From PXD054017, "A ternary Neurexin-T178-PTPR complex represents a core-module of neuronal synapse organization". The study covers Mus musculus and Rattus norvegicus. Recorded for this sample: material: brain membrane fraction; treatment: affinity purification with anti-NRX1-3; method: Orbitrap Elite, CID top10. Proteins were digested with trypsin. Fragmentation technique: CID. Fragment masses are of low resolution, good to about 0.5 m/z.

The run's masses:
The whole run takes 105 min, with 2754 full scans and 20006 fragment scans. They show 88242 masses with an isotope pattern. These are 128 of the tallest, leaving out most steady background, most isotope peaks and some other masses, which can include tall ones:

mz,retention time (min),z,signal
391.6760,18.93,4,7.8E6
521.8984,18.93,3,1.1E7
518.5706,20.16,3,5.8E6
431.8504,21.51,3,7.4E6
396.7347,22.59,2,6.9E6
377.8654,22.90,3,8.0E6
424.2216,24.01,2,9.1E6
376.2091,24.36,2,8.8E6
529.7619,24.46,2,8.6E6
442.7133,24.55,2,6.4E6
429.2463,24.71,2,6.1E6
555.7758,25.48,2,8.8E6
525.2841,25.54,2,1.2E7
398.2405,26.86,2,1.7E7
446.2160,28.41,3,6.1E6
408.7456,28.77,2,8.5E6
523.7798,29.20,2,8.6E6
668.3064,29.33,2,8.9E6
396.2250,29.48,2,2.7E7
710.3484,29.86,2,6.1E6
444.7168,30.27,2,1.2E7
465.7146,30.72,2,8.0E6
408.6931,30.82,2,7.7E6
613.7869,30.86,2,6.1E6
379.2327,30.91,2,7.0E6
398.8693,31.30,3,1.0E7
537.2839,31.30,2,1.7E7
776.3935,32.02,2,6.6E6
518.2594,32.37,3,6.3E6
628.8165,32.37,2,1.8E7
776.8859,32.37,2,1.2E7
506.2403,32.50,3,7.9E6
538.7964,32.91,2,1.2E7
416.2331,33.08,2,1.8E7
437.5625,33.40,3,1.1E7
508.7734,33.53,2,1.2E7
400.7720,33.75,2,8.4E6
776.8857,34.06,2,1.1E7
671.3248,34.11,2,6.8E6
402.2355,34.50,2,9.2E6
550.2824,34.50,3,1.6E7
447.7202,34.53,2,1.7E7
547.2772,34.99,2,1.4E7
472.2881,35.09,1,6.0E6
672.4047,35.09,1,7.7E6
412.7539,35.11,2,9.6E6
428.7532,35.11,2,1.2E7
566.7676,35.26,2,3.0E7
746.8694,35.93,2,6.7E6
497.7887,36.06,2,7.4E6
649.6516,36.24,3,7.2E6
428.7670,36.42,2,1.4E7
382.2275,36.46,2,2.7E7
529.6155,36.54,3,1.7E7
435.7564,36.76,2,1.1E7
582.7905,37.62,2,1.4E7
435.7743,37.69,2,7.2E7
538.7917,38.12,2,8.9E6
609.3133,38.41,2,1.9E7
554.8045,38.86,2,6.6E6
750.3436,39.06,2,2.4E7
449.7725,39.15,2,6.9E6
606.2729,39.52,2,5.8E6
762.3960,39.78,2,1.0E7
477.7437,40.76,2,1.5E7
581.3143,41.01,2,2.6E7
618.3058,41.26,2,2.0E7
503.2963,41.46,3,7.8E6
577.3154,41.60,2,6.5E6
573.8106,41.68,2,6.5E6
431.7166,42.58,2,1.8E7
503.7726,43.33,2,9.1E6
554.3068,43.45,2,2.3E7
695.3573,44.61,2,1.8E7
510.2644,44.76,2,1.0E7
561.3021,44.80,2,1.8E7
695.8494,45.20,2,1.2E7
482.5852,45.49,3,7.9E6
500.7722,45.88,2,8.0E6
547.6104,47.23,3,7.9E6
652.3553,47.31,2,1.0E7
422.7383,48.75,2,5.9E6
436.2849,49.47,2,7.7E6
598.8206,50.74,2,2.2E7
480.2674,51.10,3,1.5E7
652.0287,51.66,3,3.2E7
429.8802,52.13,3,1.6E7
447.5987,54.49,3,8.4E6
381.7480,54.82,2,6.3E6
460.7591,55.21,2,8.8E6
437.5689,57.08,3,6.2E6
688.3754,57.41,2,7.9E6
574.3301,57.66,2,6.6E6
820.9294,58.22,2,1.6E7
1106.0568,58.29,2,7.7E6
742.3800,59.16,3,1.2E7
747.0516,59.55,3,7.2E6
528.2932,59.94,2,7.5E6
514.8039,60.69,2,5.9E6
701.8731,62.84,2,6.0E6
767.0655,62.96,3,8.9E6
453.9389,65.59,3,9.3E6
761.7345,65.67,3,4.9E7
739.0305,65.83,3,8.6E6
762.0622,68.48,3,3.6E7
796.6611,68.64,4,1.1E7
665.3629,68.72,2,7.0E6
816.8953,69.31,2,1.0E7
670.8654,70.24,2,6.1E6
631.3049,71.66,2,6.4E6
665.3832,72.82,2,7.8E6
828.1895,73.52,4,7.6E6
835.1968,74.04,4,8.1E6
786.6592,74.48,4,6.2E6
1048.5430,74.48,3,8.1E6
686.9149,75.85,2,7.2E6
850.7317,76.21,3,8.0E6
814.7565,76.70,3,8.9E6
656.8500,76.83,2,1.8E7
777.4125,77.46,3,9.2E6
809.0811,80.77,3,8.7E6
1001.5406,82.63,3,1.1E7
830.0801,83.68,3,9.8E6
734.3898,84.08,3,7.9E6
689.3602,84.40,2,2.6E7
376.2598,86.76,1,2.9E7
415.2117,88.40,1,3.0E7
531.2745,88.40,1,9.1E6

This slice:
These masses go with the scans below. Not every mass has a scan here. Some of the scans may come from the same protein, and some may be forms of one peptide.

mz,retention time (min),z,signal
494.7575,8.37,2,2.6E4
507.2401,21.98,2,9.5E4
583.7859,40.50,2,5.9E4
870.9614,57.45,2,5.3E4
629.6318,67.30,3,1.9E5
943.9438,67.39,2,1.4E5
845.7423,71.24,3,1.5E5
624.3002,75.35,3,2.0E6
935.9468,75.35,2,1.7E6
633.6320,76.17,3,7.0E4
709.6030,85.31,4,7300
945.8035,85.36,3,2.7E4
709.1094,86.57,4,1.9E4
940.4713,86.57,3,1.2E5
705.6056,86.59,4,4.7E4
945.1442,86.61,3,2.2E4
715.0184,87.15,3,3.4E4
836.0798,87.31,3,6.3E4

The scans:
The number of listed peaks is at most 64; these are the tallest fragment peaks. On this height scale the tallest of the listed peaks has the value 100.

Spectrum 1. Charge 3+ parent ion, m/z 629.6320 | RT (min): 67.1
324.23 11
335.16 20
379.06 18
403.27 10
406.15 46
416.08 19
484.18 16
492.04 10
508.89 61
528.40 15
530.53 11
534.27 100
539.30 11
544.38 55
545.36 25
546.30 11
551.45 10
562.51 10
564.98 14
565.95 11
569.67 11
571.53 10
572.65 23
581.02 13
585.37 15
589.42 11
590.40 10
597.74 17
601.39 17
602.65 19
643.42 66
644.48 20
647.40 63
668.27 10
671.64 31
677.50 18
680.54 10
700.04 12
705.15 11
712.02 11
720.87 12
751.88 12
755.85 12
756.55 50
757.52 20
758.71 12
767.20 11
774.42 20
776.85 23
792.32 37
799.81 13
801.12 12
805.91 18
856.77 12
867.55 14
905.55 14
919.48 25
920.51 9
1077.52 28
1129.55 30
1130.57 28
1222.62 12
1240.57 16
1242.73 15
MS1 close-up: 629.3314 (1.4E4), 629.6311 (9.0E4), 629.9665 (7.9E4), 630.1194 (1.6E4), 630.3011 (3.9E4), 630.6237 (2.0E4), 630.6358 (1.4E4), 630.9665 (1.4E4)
Interpreted peaks: y2 (335.16), y3 (406.15), y4 (534.27), y5 (647.40), y5²⁺ (324.23), y7 (867.55), y8²⁺ (492.04), y14²⁺ (805.91), b7 (792.32), b8 (905.55), b10 (1077.52), b11 (1240.57), b12²⁺ (677.50), b14²⁺ (776.85), b10²⁺ or y9-H2O²⁺ (539.30)
Possible peptides:
* EFPSM[Oxidation]LALDGYIQAC[Carbamidomethyl]R (99%)
Source protein: Claudin-10 (Cldn10, Q9Z0S6)

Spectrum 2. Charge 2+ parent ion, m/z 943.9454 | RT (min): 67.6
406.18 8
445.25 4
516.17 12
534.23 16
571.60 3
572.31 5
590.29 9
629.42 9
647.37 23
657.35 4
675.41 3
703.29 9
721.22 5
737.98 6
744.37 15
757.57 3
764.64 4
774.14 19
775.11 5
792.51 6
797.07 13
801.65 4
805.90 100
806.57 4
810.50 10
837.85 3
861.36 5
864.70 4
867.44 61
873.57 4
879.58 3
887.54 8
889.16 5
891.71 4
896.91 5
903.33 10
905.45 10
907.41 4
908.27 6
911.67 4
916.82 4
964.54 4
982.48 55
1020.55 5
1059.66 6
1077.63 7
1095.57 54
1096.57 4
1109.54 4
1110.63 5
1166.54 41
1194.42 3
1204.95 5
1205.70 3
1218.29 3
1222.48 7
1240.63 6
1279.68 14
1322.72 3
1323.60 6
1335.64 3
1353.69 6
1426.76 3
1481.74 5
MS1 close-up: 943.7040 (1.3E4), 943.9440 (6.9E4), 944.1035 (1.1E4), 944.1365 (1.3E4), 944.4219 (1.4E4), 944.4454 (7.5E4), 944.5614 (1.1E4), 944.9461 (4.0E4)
The same neutral mass as scan 1, at another charge and at about the same time. The peaks in common include scan 1's b8, b11, y3, y4, y5, y7 and y14²⁺.
Interpreted peaks: y3 (406.18), y4 (534.23), y5 (647.37), y6 (810.50), y7 (867.44), y8 (982.48), y9 (1095.57), y10 (1166.54), y11 (1279.68), y12 (1426.76), y13²⁺ (757.57), y14²⁺ (805.90), y15²⁺ (879.58), b6 (721.22), b8 (905.45), b9 (1020.55), b11 (1240.63), b12 (1353.69), b13 (1481.74), y4-H2O (516.17), y5-H2O (629.42), y8-H2O (964.54), y14-H2O²⁺ (797.07), b5-H2O (590.29), b6-H2O (703.29), b8-H2O (887.54), b10-H2O (1059.66), b11-H2O (1222.48), b12-H2O (1335.64), y9 iso1 (1096.57)
Possible peptides:
* EFPSM[Oxidation]LALDGYIQAC[Carbamidomethyl]R (99%)
Source protein: Claudin-10 (Cldn10, Q9Z0S6)

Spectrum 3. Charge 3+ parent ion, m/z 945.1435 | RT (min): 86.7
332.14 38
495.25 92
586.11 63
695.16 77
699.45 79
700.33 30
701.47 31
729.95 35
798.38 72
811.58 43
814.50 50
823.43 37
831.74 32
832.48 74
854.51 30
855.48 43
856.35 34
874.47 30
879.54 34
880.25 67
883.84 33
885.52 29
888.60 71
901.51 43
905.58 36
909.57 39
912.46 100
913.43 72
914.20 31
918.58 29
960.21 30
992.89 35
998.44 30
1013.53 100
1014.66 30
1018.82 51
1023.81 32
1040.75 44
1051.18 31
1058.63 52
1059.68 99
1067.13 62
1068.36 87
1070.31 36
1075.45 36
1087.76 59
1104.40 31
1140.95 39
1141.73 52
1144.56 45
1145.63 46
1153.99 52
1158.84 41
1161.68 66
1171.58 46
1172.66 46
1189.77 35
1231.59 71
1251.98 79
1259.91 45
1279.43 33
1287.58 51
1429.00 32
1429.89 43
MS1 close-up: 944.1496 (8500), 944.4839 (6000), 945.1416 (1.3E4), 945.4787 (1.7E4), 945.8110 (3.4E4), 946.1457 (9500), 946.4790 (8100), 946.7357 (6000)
Interpreted peaks: y3 (332.14), y4 (495.25), y7 (855.48), y8 (912.46), y9 (1013.53), y10 (1144.56), y11 (1231.59), y15²⁺ (831.74), y16²⁺ (888.60), y18²⁺ (1018.82), y19²⁺ (1068.36), b7 (699.45), b8 (798.38), b10 (1058.63), b20²⁺ (1070.31), b23²⁺ (1251.98), b7 iso1 (700.33), y8 iso1 (913.43), y9 iso1 (1014.66)
Possible peptides:
* IAC[Carbamidomethyl]LAGIVFILSGLC[Propionamide]SMTGC[Carbamidomethyl]SLYANK (90%)
Source protein: Claudin-10 (Cldn10, Q9Z0S6)

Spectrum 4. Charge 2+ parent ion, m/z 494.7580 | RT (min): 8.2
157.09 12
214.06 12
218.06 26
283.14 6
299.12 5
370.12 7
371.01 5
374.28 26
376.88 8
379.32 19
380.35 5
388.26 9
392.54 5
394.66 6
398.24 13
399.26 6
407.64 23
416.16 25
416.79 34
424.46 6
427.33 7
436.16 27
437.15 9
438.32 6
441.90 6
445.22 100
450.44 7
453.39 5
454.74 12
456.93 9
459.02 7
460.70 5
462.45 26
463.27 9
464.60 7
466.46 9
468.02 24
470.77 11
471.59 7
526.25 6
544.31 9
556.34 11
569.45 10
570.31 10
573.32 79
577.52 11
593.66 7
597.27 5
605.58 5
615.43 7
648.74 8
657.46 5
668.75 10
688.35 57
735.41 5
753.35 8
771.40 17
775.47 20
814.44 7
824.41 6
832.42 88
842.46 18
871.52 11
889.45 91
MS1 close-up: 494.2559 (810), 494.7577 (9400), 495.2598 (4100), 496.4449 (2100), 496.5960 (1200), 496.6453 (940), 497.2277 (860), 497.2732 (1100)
Interpreted peaks: y2 (218.06), y3 (374.28), y4 (445.22), y5 (573.32), y6 (688.35), y7 (775.47), y8 (832.42), y8²⁺ (416.79), y9 (889.45), b2 (157.09), b3 (214.06), b5 (416.16), b6 (544.31), b8 (771.40), b9 (842.46), y4-H2O (427.33), y5-NH3 (556.34), b4-H2O (283.14), b5-H2O (398.24), b6-H2O (526.25), b7-H2O (597.27), b8-H2O (753.35), b9-H2O (824.41), y7²⁺ or a5 (388.26)
Possible peptides:
* VGGSDQAK[Formyl]AK (90%)
Source protein: Claudin-10 (Cldn10, Q9Z0S6)

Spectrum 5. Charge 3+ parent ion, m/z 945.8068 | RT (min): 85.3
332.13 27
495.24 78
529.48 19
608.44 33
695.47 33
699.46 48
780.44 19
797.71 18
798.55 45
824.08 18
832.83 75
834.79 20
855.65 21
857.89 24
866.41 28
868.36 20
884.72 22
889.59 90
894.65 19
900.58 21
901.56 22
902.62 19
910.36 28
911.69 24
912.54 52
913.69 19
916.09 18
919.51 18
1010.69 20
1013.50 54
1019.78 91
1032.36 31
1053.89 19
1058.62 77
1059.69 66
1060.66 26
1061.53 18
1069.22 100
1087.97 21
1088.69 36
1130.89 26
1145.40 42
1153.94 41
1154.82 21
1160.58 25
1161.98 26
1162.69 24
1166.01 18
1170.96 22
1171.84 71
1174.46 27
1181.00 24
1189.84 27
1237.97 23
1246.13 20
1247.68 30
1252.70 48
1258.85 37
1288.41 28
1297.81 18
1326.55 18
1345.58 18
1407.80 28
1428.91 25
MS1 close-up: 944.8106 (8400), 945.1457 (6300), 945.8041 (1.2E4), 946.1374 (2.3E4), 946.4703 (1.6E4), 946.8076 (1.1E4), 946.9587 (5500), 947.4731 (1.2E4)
Compared with scan 3, this peptide measures about 1.99 Da heavier. Recurring here: scan 3's b7, b8, b10, y4, y8 and y9.
Interpreted peaks: y4 (495.24), y5 (608.44), y6 (695.47), y8 (912.54), y9 (1013.50), y10 (1160.58), y11 (1247.68), y12 (1407.80), y15²⁺ (832.83), y16²⁺ (889.59), y18²⁺ (1019.78), y19²⁺ (1069.22), y21²⁺ (1153.94), y22²⁺ (1189.84), y23²⁺ (1246.13), y24²⁺ (1326.55), b5 (529.48), b7 (699.46), b8 (798.55), b10 (1058.62), b11 (1171.84), b12 (1258.85), b14 (1428.91), b23²⁺ (1252.70), b24²⁺ (1288.41), b25²⁺ (1345.58), y15-H2O²⁺ (824.08), y18-H2O²⁺ (1010.69), b13-H2O (1297.81), y14-H2O²⁺ or b8-H2O (780.44), y8 iso1 (913.69), b10 iso1 (1059.69)
Possible peptides:
* IAC[Carbamidomethyl]LAGIVFILSGLC[Carbamidomethyl]SM[Oxidation]TGC[Carbamidomethyl]SLYANK (99%)
Source protein: Claudin-10 (Cldn10, Q9Z0S6)

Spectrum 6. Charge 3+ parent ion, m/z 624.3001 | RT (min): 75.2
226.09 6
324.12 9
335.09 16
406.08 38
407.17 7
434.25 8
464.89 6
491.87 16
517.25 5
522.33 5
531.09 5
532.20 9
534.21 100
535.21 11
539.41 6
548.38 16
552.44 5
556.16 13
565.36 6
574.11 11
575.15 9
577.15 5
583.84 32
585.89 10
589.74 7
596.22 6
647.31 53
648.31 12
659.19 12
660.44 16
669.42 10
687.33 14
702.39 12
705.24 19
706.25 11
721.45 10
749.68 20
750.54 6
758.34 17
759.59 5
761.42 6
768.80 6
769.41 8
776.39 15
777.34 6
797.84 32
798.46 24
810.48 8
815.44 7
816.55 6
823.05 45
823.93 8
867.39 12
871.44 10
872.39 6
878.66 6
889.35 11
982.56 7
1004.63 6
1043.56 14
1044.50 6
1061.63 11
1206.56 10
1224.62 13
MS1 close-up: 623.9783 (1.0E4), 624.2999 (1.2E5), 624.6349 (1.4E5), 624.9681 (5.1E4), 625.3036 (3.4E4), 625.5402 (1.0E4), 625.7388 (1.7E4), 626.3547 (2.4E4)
Against scan 1, the neutral mass is about 16.00 Da lighter. Shared peaks include scan 1's y2, y3, y4, y5, y5²⁺, y7 and y8²⁺. Moved by the same mass, divided by the ion's charge: that scan's b7 to 776.39, b8 to 889.35, b10 to 1061.63, b11 to 1224.62, b12²⁺ to 669.42.
Interpreted peaks: y2 (335.09), y3 (406.08), y4 (534.21), y5 (647.31), y5²⁺ (324.12), y6 (810.48), y7 (867.39), y7²⁺ (434.25), y8 (982.56), y8²⁺ (491.87), y9²⁺ (548.38), y10²⁺ (583.84), y13²⁺ (749.68), y14²⁺ (797.84), b6 (705.24), b7 (776.39), b8 (889.35), b9 (1004.63), b10 (1061.63), b11 (1224.62), b12²⁺ (669.42), b14²⁺ (768.80), y4-NH3 (517.25), y9-H2O²⁺ (539.41), b5-H2O (574.11), b6-H2O (687.33), b7-H2O (758.34), b10-H2O²⁺ (522.33), b11-H2O (1206.56), b12-H2O²⁺ (660.44), y15²⁺ or b8-H2O (871.44), y3 iso1 (407.17), y4 iso1 (535.21), y5 iso1 (648.31), b6 iso1 (706.25), b7 iso1 (777.34)
Possible peptides:
* EFPSMLALDGYIQAC[Carbamidomethyl]R (99%)
Source protein: Claudin-10 (Cldn10, Q9Z0S6)

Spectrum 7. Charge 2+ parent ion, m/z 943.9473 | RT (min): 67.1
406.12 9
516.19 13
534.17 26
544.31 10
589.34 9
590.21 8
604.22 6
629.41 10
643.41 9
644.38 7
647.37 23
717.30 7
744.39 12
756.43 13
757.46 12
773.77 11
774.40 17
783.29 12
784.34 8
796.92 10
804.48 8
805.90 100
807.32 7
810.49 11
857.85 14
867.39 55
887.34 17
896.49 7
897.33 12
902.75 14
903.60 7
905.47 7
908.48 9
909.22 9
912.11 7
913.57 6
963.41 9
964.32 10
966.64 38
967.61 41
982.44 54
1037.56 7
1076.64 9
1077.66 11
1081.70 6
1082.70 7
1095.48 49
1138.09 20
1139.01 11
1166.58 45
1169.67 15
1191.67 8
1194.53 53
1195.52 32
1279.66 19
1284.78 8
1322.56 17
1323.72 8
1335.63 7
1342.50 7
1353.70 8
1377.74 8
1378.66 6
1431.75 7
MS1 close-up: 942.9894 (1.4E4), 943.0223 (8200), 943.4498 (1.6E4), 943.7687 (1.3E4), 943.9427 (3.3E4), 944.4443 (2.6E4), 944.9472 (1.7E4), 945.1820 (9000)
The same precursor as scan 2 and at about the same time. Recurring here: that scan's y5, y6, y7, y8, y9, y10, y11 and y14²⁺.
Interpreted peaks: y3 (406.12), y4 (534.17), y5 (647.37), y6 (810.49), y7 (867.39), y8 (982.44), y9 (1095.48), y10 (1166.58), y11 (1279.66), y14²⁺ (805.90), b8 (905.47), b12 (1353.70), y4-H2O (516.19), y5-H2O (629.41), y14-H2O²⁺ (796.92), b7-H2O (774.40), b8-H2O (887.34), b12-H2O (1335.63)
Possible peptides:
* EFPSM[Oxidation]LALDGYIQAC[Carbamidomethyl]R (99%)
Source protein: Claudin-10 (Cldn10, Q9Z0S6)

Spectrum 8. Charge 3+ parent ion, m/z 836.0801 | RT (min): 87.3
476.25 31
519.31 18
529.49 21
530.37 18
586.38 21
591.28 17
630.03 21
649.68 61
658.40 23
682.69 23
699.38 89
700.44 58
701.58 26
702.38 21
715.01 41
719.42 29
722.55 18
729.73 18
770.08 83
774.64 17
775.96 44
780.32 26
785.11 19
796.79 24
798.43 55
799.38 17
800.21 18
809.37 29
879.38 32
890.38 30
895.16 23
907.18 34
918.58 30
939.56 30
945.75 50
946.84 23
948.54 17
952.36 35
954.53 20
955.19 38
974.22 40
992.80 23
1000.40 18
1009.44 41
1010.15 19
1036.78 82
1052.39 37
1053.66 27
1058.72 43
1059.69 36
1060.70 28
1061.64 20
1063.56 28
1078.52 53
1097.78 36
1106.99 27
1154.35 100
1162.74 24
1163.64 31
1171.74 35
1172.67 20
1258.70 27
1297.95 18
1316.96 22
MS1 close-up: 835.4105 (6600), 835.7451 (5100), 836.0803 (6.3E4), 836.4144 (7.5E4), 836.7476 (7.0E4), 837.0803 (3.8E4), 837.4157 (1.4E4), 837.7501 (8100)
Against scan 3, this peptide measures about 327.19 Da lighter. Recurring here: scan 3's b7, b8 and b10.
Interpreted peaks: y8 (918.58), y9 (1078.52), b5 (529.49), b6 (586.38), b7 (699.38), b8 (798.43), b10 (1058.72), b11 (1171.74), b12 (1258.70), b12²⁺ (630.03), b13²⁺ (658.40), b14²⁺ (715.01), b18²⁺ (954.53), b21²⁺ (1106.99), b13-H2O²⁺ (649.68), b17-H2O²⁺ (895.16), b19-H2O²⁺ (974.22), b21-H2O²⁺ (1097.78), b22-H2O²⁺ (1154.35), b9 or b18-H2O²⁺ (945.75), b8 iso1 (799.38), b10 iso1 (1059.69), b11 iso1 (1172.67)
Possible peptides:
* IAC[Carbamidomethyl]LAGIVFILSGLC[Carbamidomethyl]SMTGC[Carbamidomethyl]SLY (99%)
Source protein: Claudin-10 (Cldn10, Q9Z0S6)

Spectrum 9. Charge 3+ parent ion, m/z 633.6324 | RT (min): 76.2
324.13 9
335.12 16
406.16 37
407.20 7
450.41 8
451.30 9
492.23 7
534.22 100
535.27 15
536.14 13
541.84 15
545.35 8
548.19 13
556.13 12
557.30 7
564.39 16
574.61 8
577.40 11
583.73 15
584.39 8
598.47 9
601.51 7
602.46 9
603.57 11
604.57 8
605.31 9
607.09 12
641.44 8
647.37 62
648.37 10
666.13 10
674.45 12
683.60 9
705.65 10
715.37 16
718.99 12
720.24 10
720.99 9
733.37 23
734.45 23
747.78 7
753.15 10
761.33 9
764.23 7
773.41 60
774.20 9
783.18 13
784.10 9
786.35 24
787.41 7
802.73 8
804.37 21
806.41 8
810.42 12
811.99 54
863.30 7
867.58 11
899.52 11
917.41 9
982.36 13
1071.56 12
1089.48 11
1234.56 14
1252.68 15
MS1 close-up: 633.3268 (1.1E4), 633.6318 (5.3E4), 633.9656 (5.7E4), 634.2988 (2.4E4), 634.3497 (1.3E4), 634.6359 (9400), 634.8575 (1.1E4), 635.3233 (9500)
Relative to scan 6, this peptide measures about 28.00 Da heavier. The peaks in common include that scan's y3, y4, y5, y5²⁺, y6, y8, y9²⁺ and y10²⁺. Shifted by that mass: that scan's b6 to 733.37, b7 to 804.37, b8 to 917.41, b10 to 1089.48, b11 to 1252.68.
Interpreted peaks: y2 (335.12), y3 (406.16), y4 (534.22), y5 (647.37), y5²⁺ (324.13), y6 (810.42), y8 (982.36), y9²⁺ (548.19), y10²⁺ (583.73), y14²⁺ (811.99), b6 (733.37), b7 (804.37), b8 (917.41), b10 (1089.48), b10²⁺ (545.35), b11 (1252.68), b12²⁺ (683.60), b14²⁺ (783.18), b6-H2O (715.37), b7-H2O (786.35), b8-H2O²⁺ (450.41), b11-H2O (1234.56), b12-H2O²⁺ (674.45), y3 iso1 (407.20), y4 iso1 (535.27), y5 iso1 (648.37), b7-H2O iso1 (787.41)
Possible peptides:
* EFPS[Formyl]MLALDGYIQAC[Carbamidomethyl]R (80%)
Source protein: Claudin-10 (Cldn10, Q9Z0S6), if the peptide is right

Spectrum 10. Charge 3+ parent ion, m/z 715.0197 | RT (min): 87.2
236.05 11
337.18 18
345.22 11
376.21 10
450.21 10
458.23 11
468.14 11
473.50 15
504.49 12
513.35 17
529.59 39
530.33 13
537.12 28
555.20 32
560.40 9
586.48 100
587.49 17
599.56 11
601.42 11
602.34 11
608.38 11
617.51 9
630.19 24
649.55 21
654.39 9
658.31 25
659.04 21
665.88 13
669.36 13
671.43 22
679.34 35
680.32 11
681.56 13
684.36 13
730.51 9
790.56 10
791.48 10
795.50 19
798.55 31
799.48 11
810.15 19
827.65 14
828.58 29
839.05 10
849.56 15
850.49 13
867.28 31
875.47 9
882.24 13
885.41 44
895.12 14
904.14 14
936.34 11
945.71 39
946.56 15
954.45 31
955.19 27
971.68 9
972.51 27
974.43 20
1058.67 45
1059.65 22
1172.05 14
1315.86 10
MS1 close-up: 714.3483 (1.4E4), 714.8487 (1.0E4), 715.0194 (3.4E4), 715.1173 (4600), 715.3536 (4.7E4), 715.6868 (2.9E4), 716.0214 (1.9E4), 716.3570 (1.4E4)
Compared with scan 8, the neutral mass is about 363.18 Da lighter. Recurring here: that scan's b8, b10 and b12²⁺. Shifted by that mass: scan 8's y8 to 555.20 (y5 here).
Interpreted peaks: y2 (236.05), y3 (337.18), y4 (468.14), y5 (555.20), y7 (828.58), y8 (885.41), y9 (972.51), b3 (345.22), b4 (458.23), b8 (798.55), b9 (945.71), b10 (1058.67), b12²⁺ (630.19), b13 (1315.86), b17²⁺ (904.14), y4-H2O (450.21), b7-H2O (681.56), b13-H2O²⁺ (649.55), b17-H2O²⁺ (895.12), b5 or b10²⁺ (529.59), b6 or b11²⁺ (586.48), b18²⁺ or y9-H2O (954.45), b8 iso1 (799.48), b9 iso1 (946.56), b10 iso1 (1059.65)
Possible peptides:
* IAC[Carbamidomethyl]LAGIVFILSGLC[Carbamidomethyl]SMTGC[Carbamidomethyl] (99%)
Source protein: Claudin-10 (Cldn10, Q9Z0S6)

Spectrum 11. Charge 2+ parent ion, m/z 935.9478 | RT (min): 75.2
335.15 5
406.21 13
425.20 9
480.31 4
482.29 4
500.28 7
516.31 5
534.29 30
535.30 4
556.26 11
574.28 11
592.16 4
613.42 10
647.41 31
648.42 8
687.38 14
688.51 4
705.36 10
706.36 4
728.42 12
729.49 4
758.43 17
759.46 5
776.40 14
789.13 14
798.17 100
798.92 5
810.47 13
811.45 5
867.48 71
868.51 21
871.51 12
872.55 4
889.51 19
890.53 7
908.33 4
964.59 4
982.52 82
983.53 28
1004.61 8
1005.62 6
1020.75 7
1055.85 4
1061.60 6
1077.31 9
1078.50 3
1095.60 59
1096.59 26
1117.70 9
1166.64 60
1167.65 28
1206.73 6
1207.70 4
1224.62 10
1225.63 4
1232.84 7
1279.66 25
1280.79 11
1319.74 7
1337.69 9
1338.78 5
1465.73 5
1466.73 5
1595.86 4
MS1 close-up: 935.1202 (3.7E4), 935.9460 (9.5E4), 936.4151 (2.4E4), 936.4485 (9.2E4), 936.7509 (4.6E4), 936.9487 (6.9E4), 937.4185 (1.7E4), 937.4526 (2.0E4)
The same neutral mass as scan 6, in a different charge state and at about the same time. The peaks in common include scan 6's y2, y3, y4, y5, y6, y7, y8 and y14²⁺.
Interpreted peaks: y2 (335.15), y3 (406.21), y4 (534.29), y5 (647.41), y6 (810.47), y7 (867.48), y8 (982.52), y9 (1095.60), y10 (1166.64), y11 (1279.66), y14²⁺ (798.17), b5 (592.16), b6 (705.36), b7 (776.40), b8 (889.51), b9 (1004.61), b10 (1061.60), b11 (1224.62), b12 (1337.69), b13 (1465.73), y4-H2O (516.31), y8-H2O (964.59), y14-H2O²⁺ (789.13), b5-H2O (574.28), b6-H2O (687.38), b7-H2O (758.43), b11-H2O (1206.73), b12-H2O (1319.74), b8-H2O or y15²⁺ (871.51), y4 iso1 (535.30), y5 iso1 (648.42), b6-H2O iso1 (688.51), b6 iso1 (706.36), b7-H2O iso1 (759.46), y6 iso1 (811.45), y7 iso1 (868.51), b8 iso1 (890.53), y8 iso1 (983.53), b9 iso1 (1005.62), y9 iso1 (1096.59), y10 iso1 (1167.65), b11-H2O iso1 (1207.70), b11 iso1 (1225.63), y11 iso1 (1280.79), b12 iso1 (1338.78), b13 iso1 (1466.73)
Possible peptides:
* EFPSMLALDGYIQAC[Carbamidomethyl]R (99%)
Source protein: Claudin-10 (Cldn10, Q9Z0S6)

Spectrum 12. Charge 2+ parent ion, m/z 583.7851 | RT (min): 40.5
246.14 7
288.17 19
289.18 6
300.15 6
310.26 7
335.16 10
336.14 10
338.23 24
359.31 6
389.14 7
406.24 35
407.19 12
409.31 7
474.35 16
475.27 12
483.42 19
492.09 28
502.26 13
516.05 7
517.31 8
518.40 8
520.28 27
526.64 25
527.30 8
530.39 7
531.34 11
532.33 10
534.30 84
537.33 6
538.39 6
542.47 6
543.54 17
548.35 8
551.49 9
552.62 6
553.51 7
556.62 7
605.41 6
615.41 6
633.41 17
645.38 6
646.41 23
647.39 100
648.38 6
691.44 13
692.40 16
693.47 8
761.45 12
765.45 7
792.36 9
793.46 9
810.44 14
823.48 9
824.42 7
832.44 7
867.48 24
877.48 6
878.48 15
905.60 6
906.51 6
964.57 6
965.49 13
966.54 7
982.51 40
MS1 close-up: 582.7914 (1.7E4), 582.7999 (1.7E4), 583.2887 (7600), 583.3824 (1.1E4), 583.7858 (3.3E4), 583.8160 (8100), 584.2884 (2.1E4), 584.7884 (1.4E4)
Relative to scan 6, the neutral mass is about 704.32 Da lighter. Recurring here: scan 6's y2, y3, y4, y5, y6, y7, y8 and y9²⁺. Moved by the same mass: scan 6's b9 to 300.15 (b3 here), b11 to 520.28 (b5 here).
Interpreted peaks: y2 (335.16), y3 (406.24), y4 (534.30), y5 (647.39), y6 (810.44), y7 (867.48), y8 (982.51), y9²⁺ (548.35), b3 (300.15), b5 (520.28), b6 (633.41), b7 (761.45), b8 (832.44), y3-NH3 (389.14), y4-NH3 (517.31), y6-NH3 (793.46), y8-NH3 (965.49), b5-H2O (502.26), b6-H2O (615.41), a6 (605.41), y3 iso1 (407.19), y5 iso1 (648.38), y8-NH3 iso1 (966.54)
Possible peptides:
* ALDGYIQAC[Carbamidomethyl]R (99%)
Source protein: Claudin-10 (Cldn10, Q9Z0S6)

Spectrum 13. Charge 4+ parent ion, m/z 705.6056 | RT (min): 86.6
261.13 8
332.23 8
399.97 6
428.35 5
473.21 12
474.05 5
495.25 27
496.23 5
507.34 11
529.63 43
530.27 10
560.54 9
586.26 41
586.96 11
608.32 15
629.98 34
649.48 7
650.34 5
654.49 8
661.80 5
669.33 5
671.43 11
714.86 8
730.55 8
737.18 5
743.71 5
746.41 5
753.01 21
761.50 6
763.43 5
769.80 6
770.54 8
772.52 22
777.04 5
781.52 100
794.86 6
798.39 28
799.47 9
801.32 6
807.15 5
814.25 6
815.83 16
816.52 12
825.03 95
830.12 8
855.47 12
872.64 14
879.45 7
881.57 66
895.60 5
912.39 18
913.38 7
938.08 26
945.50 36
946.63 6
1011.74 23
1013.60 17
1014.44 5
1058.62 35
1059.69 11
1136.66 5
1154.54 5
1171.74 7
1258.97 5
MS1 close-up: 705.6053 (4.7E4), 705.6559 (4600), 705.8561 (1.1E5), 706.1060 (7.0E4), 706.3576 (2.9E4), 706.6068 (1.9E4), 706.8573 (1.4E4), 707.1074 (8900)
Against scan 3, the neutral mass is about 14.02 Da lighter. The peaks in common include that scan's b8, b10, y3, y4, y7, y8 and y9. Shifted by that mass, divided by the ion's charge: that scan's y15²⁺ to 825.03, y16²⁺ to 881.57, y18²⁺ to 1011.74.
Interpreted peaks: y2 (261.13), y3 (332.23), y4 (495.25), y5 (608.32), y7 (855.47), y7²⁺ (428.35), y8 (912.39), y9 (1013.60), y9²⁺ (507.34), y13²⁺ (753.01), y14²⁺ (781.52), y15²⁺ (825.03), y16²⁺ (881.57), y17²⁺ (938.08), y18²⁺ (1011.74), b6 (586.26), b8 (798.39), b9 (945.50), b9²⁺ (473.21), b10 (1058.62), b11 (1171.74), b12²⁺ (629.98), b14²⁺ (714.86), b15²⁺ (794.86), y14-H2O²⁺ (772.52), y15-H2O²⁺ (815.83), b13-H2O²⁺ (649.48), a7 (671.43), a8 (770.54), y4 iso1 (496.23), b8 iso1 (799.47), y8 iso1 (913.38), b9 iso1 (946.63), y9 iso1 (1014.44), b10 iso1 (1059.69)
Possible peptides:
* IAC[Carbamidomethyl]LAGIVFILSGLC[Carbamidomethyl]SMTGC[Carbamidomethyl]SLYANK (99%)
Source protein: Claudin-10 (Cldn10, Q9Z0S6)

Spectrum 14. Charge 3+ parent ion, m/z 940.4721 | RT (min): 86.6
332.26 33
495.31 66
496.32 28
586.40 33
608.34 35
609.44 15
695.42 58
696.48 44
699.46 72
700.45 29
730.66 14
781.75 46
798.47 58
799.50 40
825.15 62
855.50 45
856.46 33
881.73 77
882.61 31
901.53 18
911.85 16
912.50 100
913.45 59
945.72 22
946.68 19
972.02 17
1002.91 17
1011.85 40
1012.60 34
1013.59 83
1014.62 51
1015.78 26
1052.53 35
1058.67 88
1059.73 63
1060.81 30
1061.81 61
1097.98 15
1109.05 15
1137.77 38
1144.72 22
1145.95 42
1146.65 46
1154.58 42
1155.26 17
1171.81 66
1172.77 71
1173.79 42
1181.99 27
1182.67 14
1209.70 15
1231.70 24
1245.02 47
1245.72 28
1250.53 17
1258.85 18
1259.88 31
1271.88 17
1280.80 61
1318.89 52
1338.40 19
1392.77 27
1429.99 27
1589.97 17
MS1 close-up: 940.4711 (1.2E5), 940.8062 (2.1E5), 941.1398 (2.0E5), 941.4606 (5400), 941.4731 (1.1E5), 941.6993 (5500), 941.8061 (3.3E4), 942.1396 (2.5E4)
The same neutral mass as scan 13, at another charge and at about the same time. The peaks in common include that scan's y5, y7, y8, y9, y14²⁺, y15²⁺, y16²⁺ and y18²⁺.
Interpreted peaks: y3 (332.26), y4 (495.31), y5 (608.34), y6 (695.42), y7 (855.50), y8 (912.50), y9 (1013.59), y10 (1144.72), y11 (1231.70), y14²⁺ (781.75), y15²⁺ (825.15), y16²⁺ (881.73), y18²⁺ (1011.85), y21²⁺ (1145.95), y22²⁺ (1181.99), b6 (586.40), b7 (699.46), b8 (798.47), b10 (1058.67), b11 (1171.81), b12 (1258.85), b23²⁺ (1245.02), b18-H2O²⁺ or b9 (945.72), y4 iso1 (496.32), y5 iso1 (609.44), b7 iso1 (700.45), y8 iso1 (913.45), y9 iso1 (1014.62), b10 iso1 (1059.73)
Possible peptides:
* IAC[Carbamidomethyl]LAGIVFILSGLC[Carbamidomethyl]SMTGC[Carbamidomethyl]SLYANK (99%)
Source protein: Claudin-10 (Cldn10, Q9Z0S6)

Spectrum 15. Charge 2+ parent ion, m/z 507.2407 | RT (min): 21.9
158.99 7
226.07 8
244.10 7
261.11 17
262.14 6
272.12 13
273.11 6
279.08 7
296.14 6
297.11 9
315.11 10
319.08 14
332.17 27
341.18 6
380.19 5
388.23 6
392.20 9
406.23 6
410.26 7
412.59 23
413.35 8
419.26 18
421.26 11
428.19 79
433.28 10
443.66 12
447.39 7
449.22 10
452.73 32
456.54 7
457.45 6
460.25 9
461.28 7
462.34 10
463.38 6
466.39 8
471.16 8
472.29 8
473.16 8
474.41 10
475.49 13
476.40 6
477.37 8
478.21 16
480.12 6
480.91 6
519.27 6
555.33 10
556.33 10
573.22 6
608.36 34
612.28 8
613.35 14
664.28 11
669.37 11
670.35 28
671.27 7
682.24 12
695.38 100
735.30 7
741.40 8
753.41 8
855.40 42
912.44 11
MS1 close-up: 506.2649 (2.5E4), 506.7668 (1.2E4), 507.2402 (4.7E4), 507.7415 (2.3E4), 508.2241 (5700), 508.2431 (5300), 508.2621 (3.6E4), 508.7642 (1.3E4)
Against scan 13, the neutral mass is about 1805.93 Da lighter. The peaks in common include that scan's y2, y3, y5, y7, y7²⁺ and y8.
Interpreted peaks: y2 (261.11), y3 (332.17), y5 (608.36), y6 (695.38), y7 (855.40), y7²⁺ (428.19), y8 (912.44), b2 (158.99), b3 (319.08), b4 (406.23), b5 (519.27), b6 (682.24), b7 (753.41), y2-NH3 (244.10), y3-NH3 (315.11), y4-NH3 (478.21), b4-H2O (388.23), b6-H2O (664.28), b7-H2O (735.30)
Possible peptides:
* TGC[Carbamidomethyl]SLYANK (99%)
Source protein: Claudin-10 (Cldn10, Q9Z0S6)

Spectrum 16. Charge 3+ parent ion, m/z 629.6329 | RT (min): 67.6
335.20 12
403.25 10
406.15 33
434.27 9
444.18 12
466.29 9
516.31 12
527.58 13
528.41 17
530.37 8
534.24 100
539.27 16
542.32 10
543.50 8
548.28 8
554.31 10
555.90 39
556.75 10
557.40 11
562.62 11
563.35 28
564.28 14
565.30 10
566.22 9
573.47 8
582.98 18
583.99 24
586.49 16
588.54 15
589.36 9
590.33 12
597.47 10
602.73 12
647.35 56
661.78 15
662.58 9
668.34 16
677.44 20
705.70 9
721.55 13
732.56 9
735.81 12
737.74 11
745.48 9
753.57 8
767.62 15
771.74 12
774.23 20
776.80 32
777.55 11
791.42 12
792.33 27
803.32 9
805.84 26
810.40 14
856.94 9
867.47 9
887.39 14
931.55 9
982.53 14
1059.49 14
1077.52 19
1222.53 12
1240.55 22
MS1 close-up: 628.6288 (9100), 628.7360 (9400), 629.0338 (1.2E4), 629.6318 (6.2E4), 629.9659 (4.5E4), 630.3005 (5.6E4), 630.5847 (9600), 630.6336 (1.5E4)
Same neutral mass as scan 2, at another charge and at about the same time. Recurring here: scan 2's b11, y3, y4, y5, y6, y7, y8 and y14²⁺.
Interpreted peaks: y2 (335.20), y3 (406.15), y4 (534.24), y5 (647.35), y6 (810.40), y7 (867.47), y7²⁺ (434.27), y8 (982.53), y9²⁺ (548.28), y10²⁺ (583.99), y14²⁺ (805.84), b7 (792.33), b10 (1077.52), b11 (1240.55), b12²⁺ (677.44), b14²⁺ (776.80), b15²⁺ (856.94), b8-H2O (887.39), b10-H2O (1059.49), b10-H2O²⁺ (530.37), b11-H2O (1222.53), b12-H2O²⁺ (668.34), b10²⁺ or y9-H2O²⁺ (539.27)
Possible peptides:
* EFPSM[Oxidation]LALDGYIQAC[Carbamidomethyl]R (99%)
Source protein: Claudin-10 (Cldn10, Q9Z0S6)

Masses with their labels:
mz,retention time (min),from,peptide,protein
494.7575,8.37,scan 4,VGGSDQAK[Formyl]AK,Cldn10
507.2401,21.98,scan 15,TGC[Carbamidomethyl]SLYANK,Cldn10
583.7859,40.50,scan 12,ALDGYIQAC[Carbamidomethyl]R,Cldn10
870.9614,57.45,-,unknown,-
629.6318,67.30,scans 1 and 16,EFPSM[Oxidation]LALDGYIQAC[Carbamidomethyl]R,Cldn10
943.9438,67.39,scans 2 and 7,EFPSM[Oxidation]LALDGYIQAC[Carbamidomethyl]R,Cldn10
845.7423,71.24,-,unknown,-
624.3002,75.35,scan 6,EFPSMLALDGYIQAC[Carbamidomethyl]R,Cldn10
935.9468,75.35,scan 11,EFPSMLALDGYIQAC[Carbamidomethyl]R,Cldn10
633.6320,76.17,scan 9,EFPS[Formyl]MLALDGYIQAC[Carbamidomethyl]R (uncertain),"Cldn10, if the peptide is right"
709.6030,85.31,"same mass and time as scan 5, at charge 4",IAC[Carbamidomethyl]LAGIVFILSGLC[Carbamidomethyl]SM[Oxidation]TGC[Carbamidomethyl]SLYANK,Cldn10
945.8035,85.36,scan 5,IAC[Carbamidomethyl]LAGIVFILSGLC[Carbamidomethyl]SM[Oxidation]TGC[Carbamidomethyl]SLYANK,Cldn10
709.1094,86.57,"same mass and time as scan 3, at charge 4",IAC[Carbamidomethyl]LAGIVFILSGLC[Propionamide]SMTGC[Carbamidomethyl]SLYANK,Cldn10
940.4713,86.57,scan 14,IAC[Carbamidomethyl]LAGIVFILSGLC[Carbamidomethyl]SMTGC[Carbamidomethyl]SLYANK,Cldn10
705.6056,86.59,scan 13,IAC[Carbamidomethyl]LAGIVFILSGLC[Carbamidomethyl]SMTGC[Carbamidomethyl]SLYANK,Cldn10
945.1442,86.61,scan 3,IAC[Carbamidomethyl]LAGIVFILSGLC[Propionamide]SMTGC[Carbamidomethyl]SLYANK,Cldn10
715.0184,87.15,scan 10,IAC[Carbamidomethyl]LAGIVFILSGLC[Carbamidomethyl]SMTGC[Carbamidomethyl],Cldn10
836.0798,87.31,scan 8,IAC[Carbamidomethyl]LAGIVFILSGLC[Carbamidomethyl]SMTGC[Carbamidomethyl]SLY,Cldn10

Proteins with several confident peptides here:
- Scans 1, 2, 3, 4, 5, 6, 7, 8, 10, 11, 12, 13, 14, 15 and 16: 7 peptides of Claudin-10 (Cldn10, Q9Z0S6). These scans cover residues 65-80 and 106-141 of its 231 residues. Scan 9 may belong here too.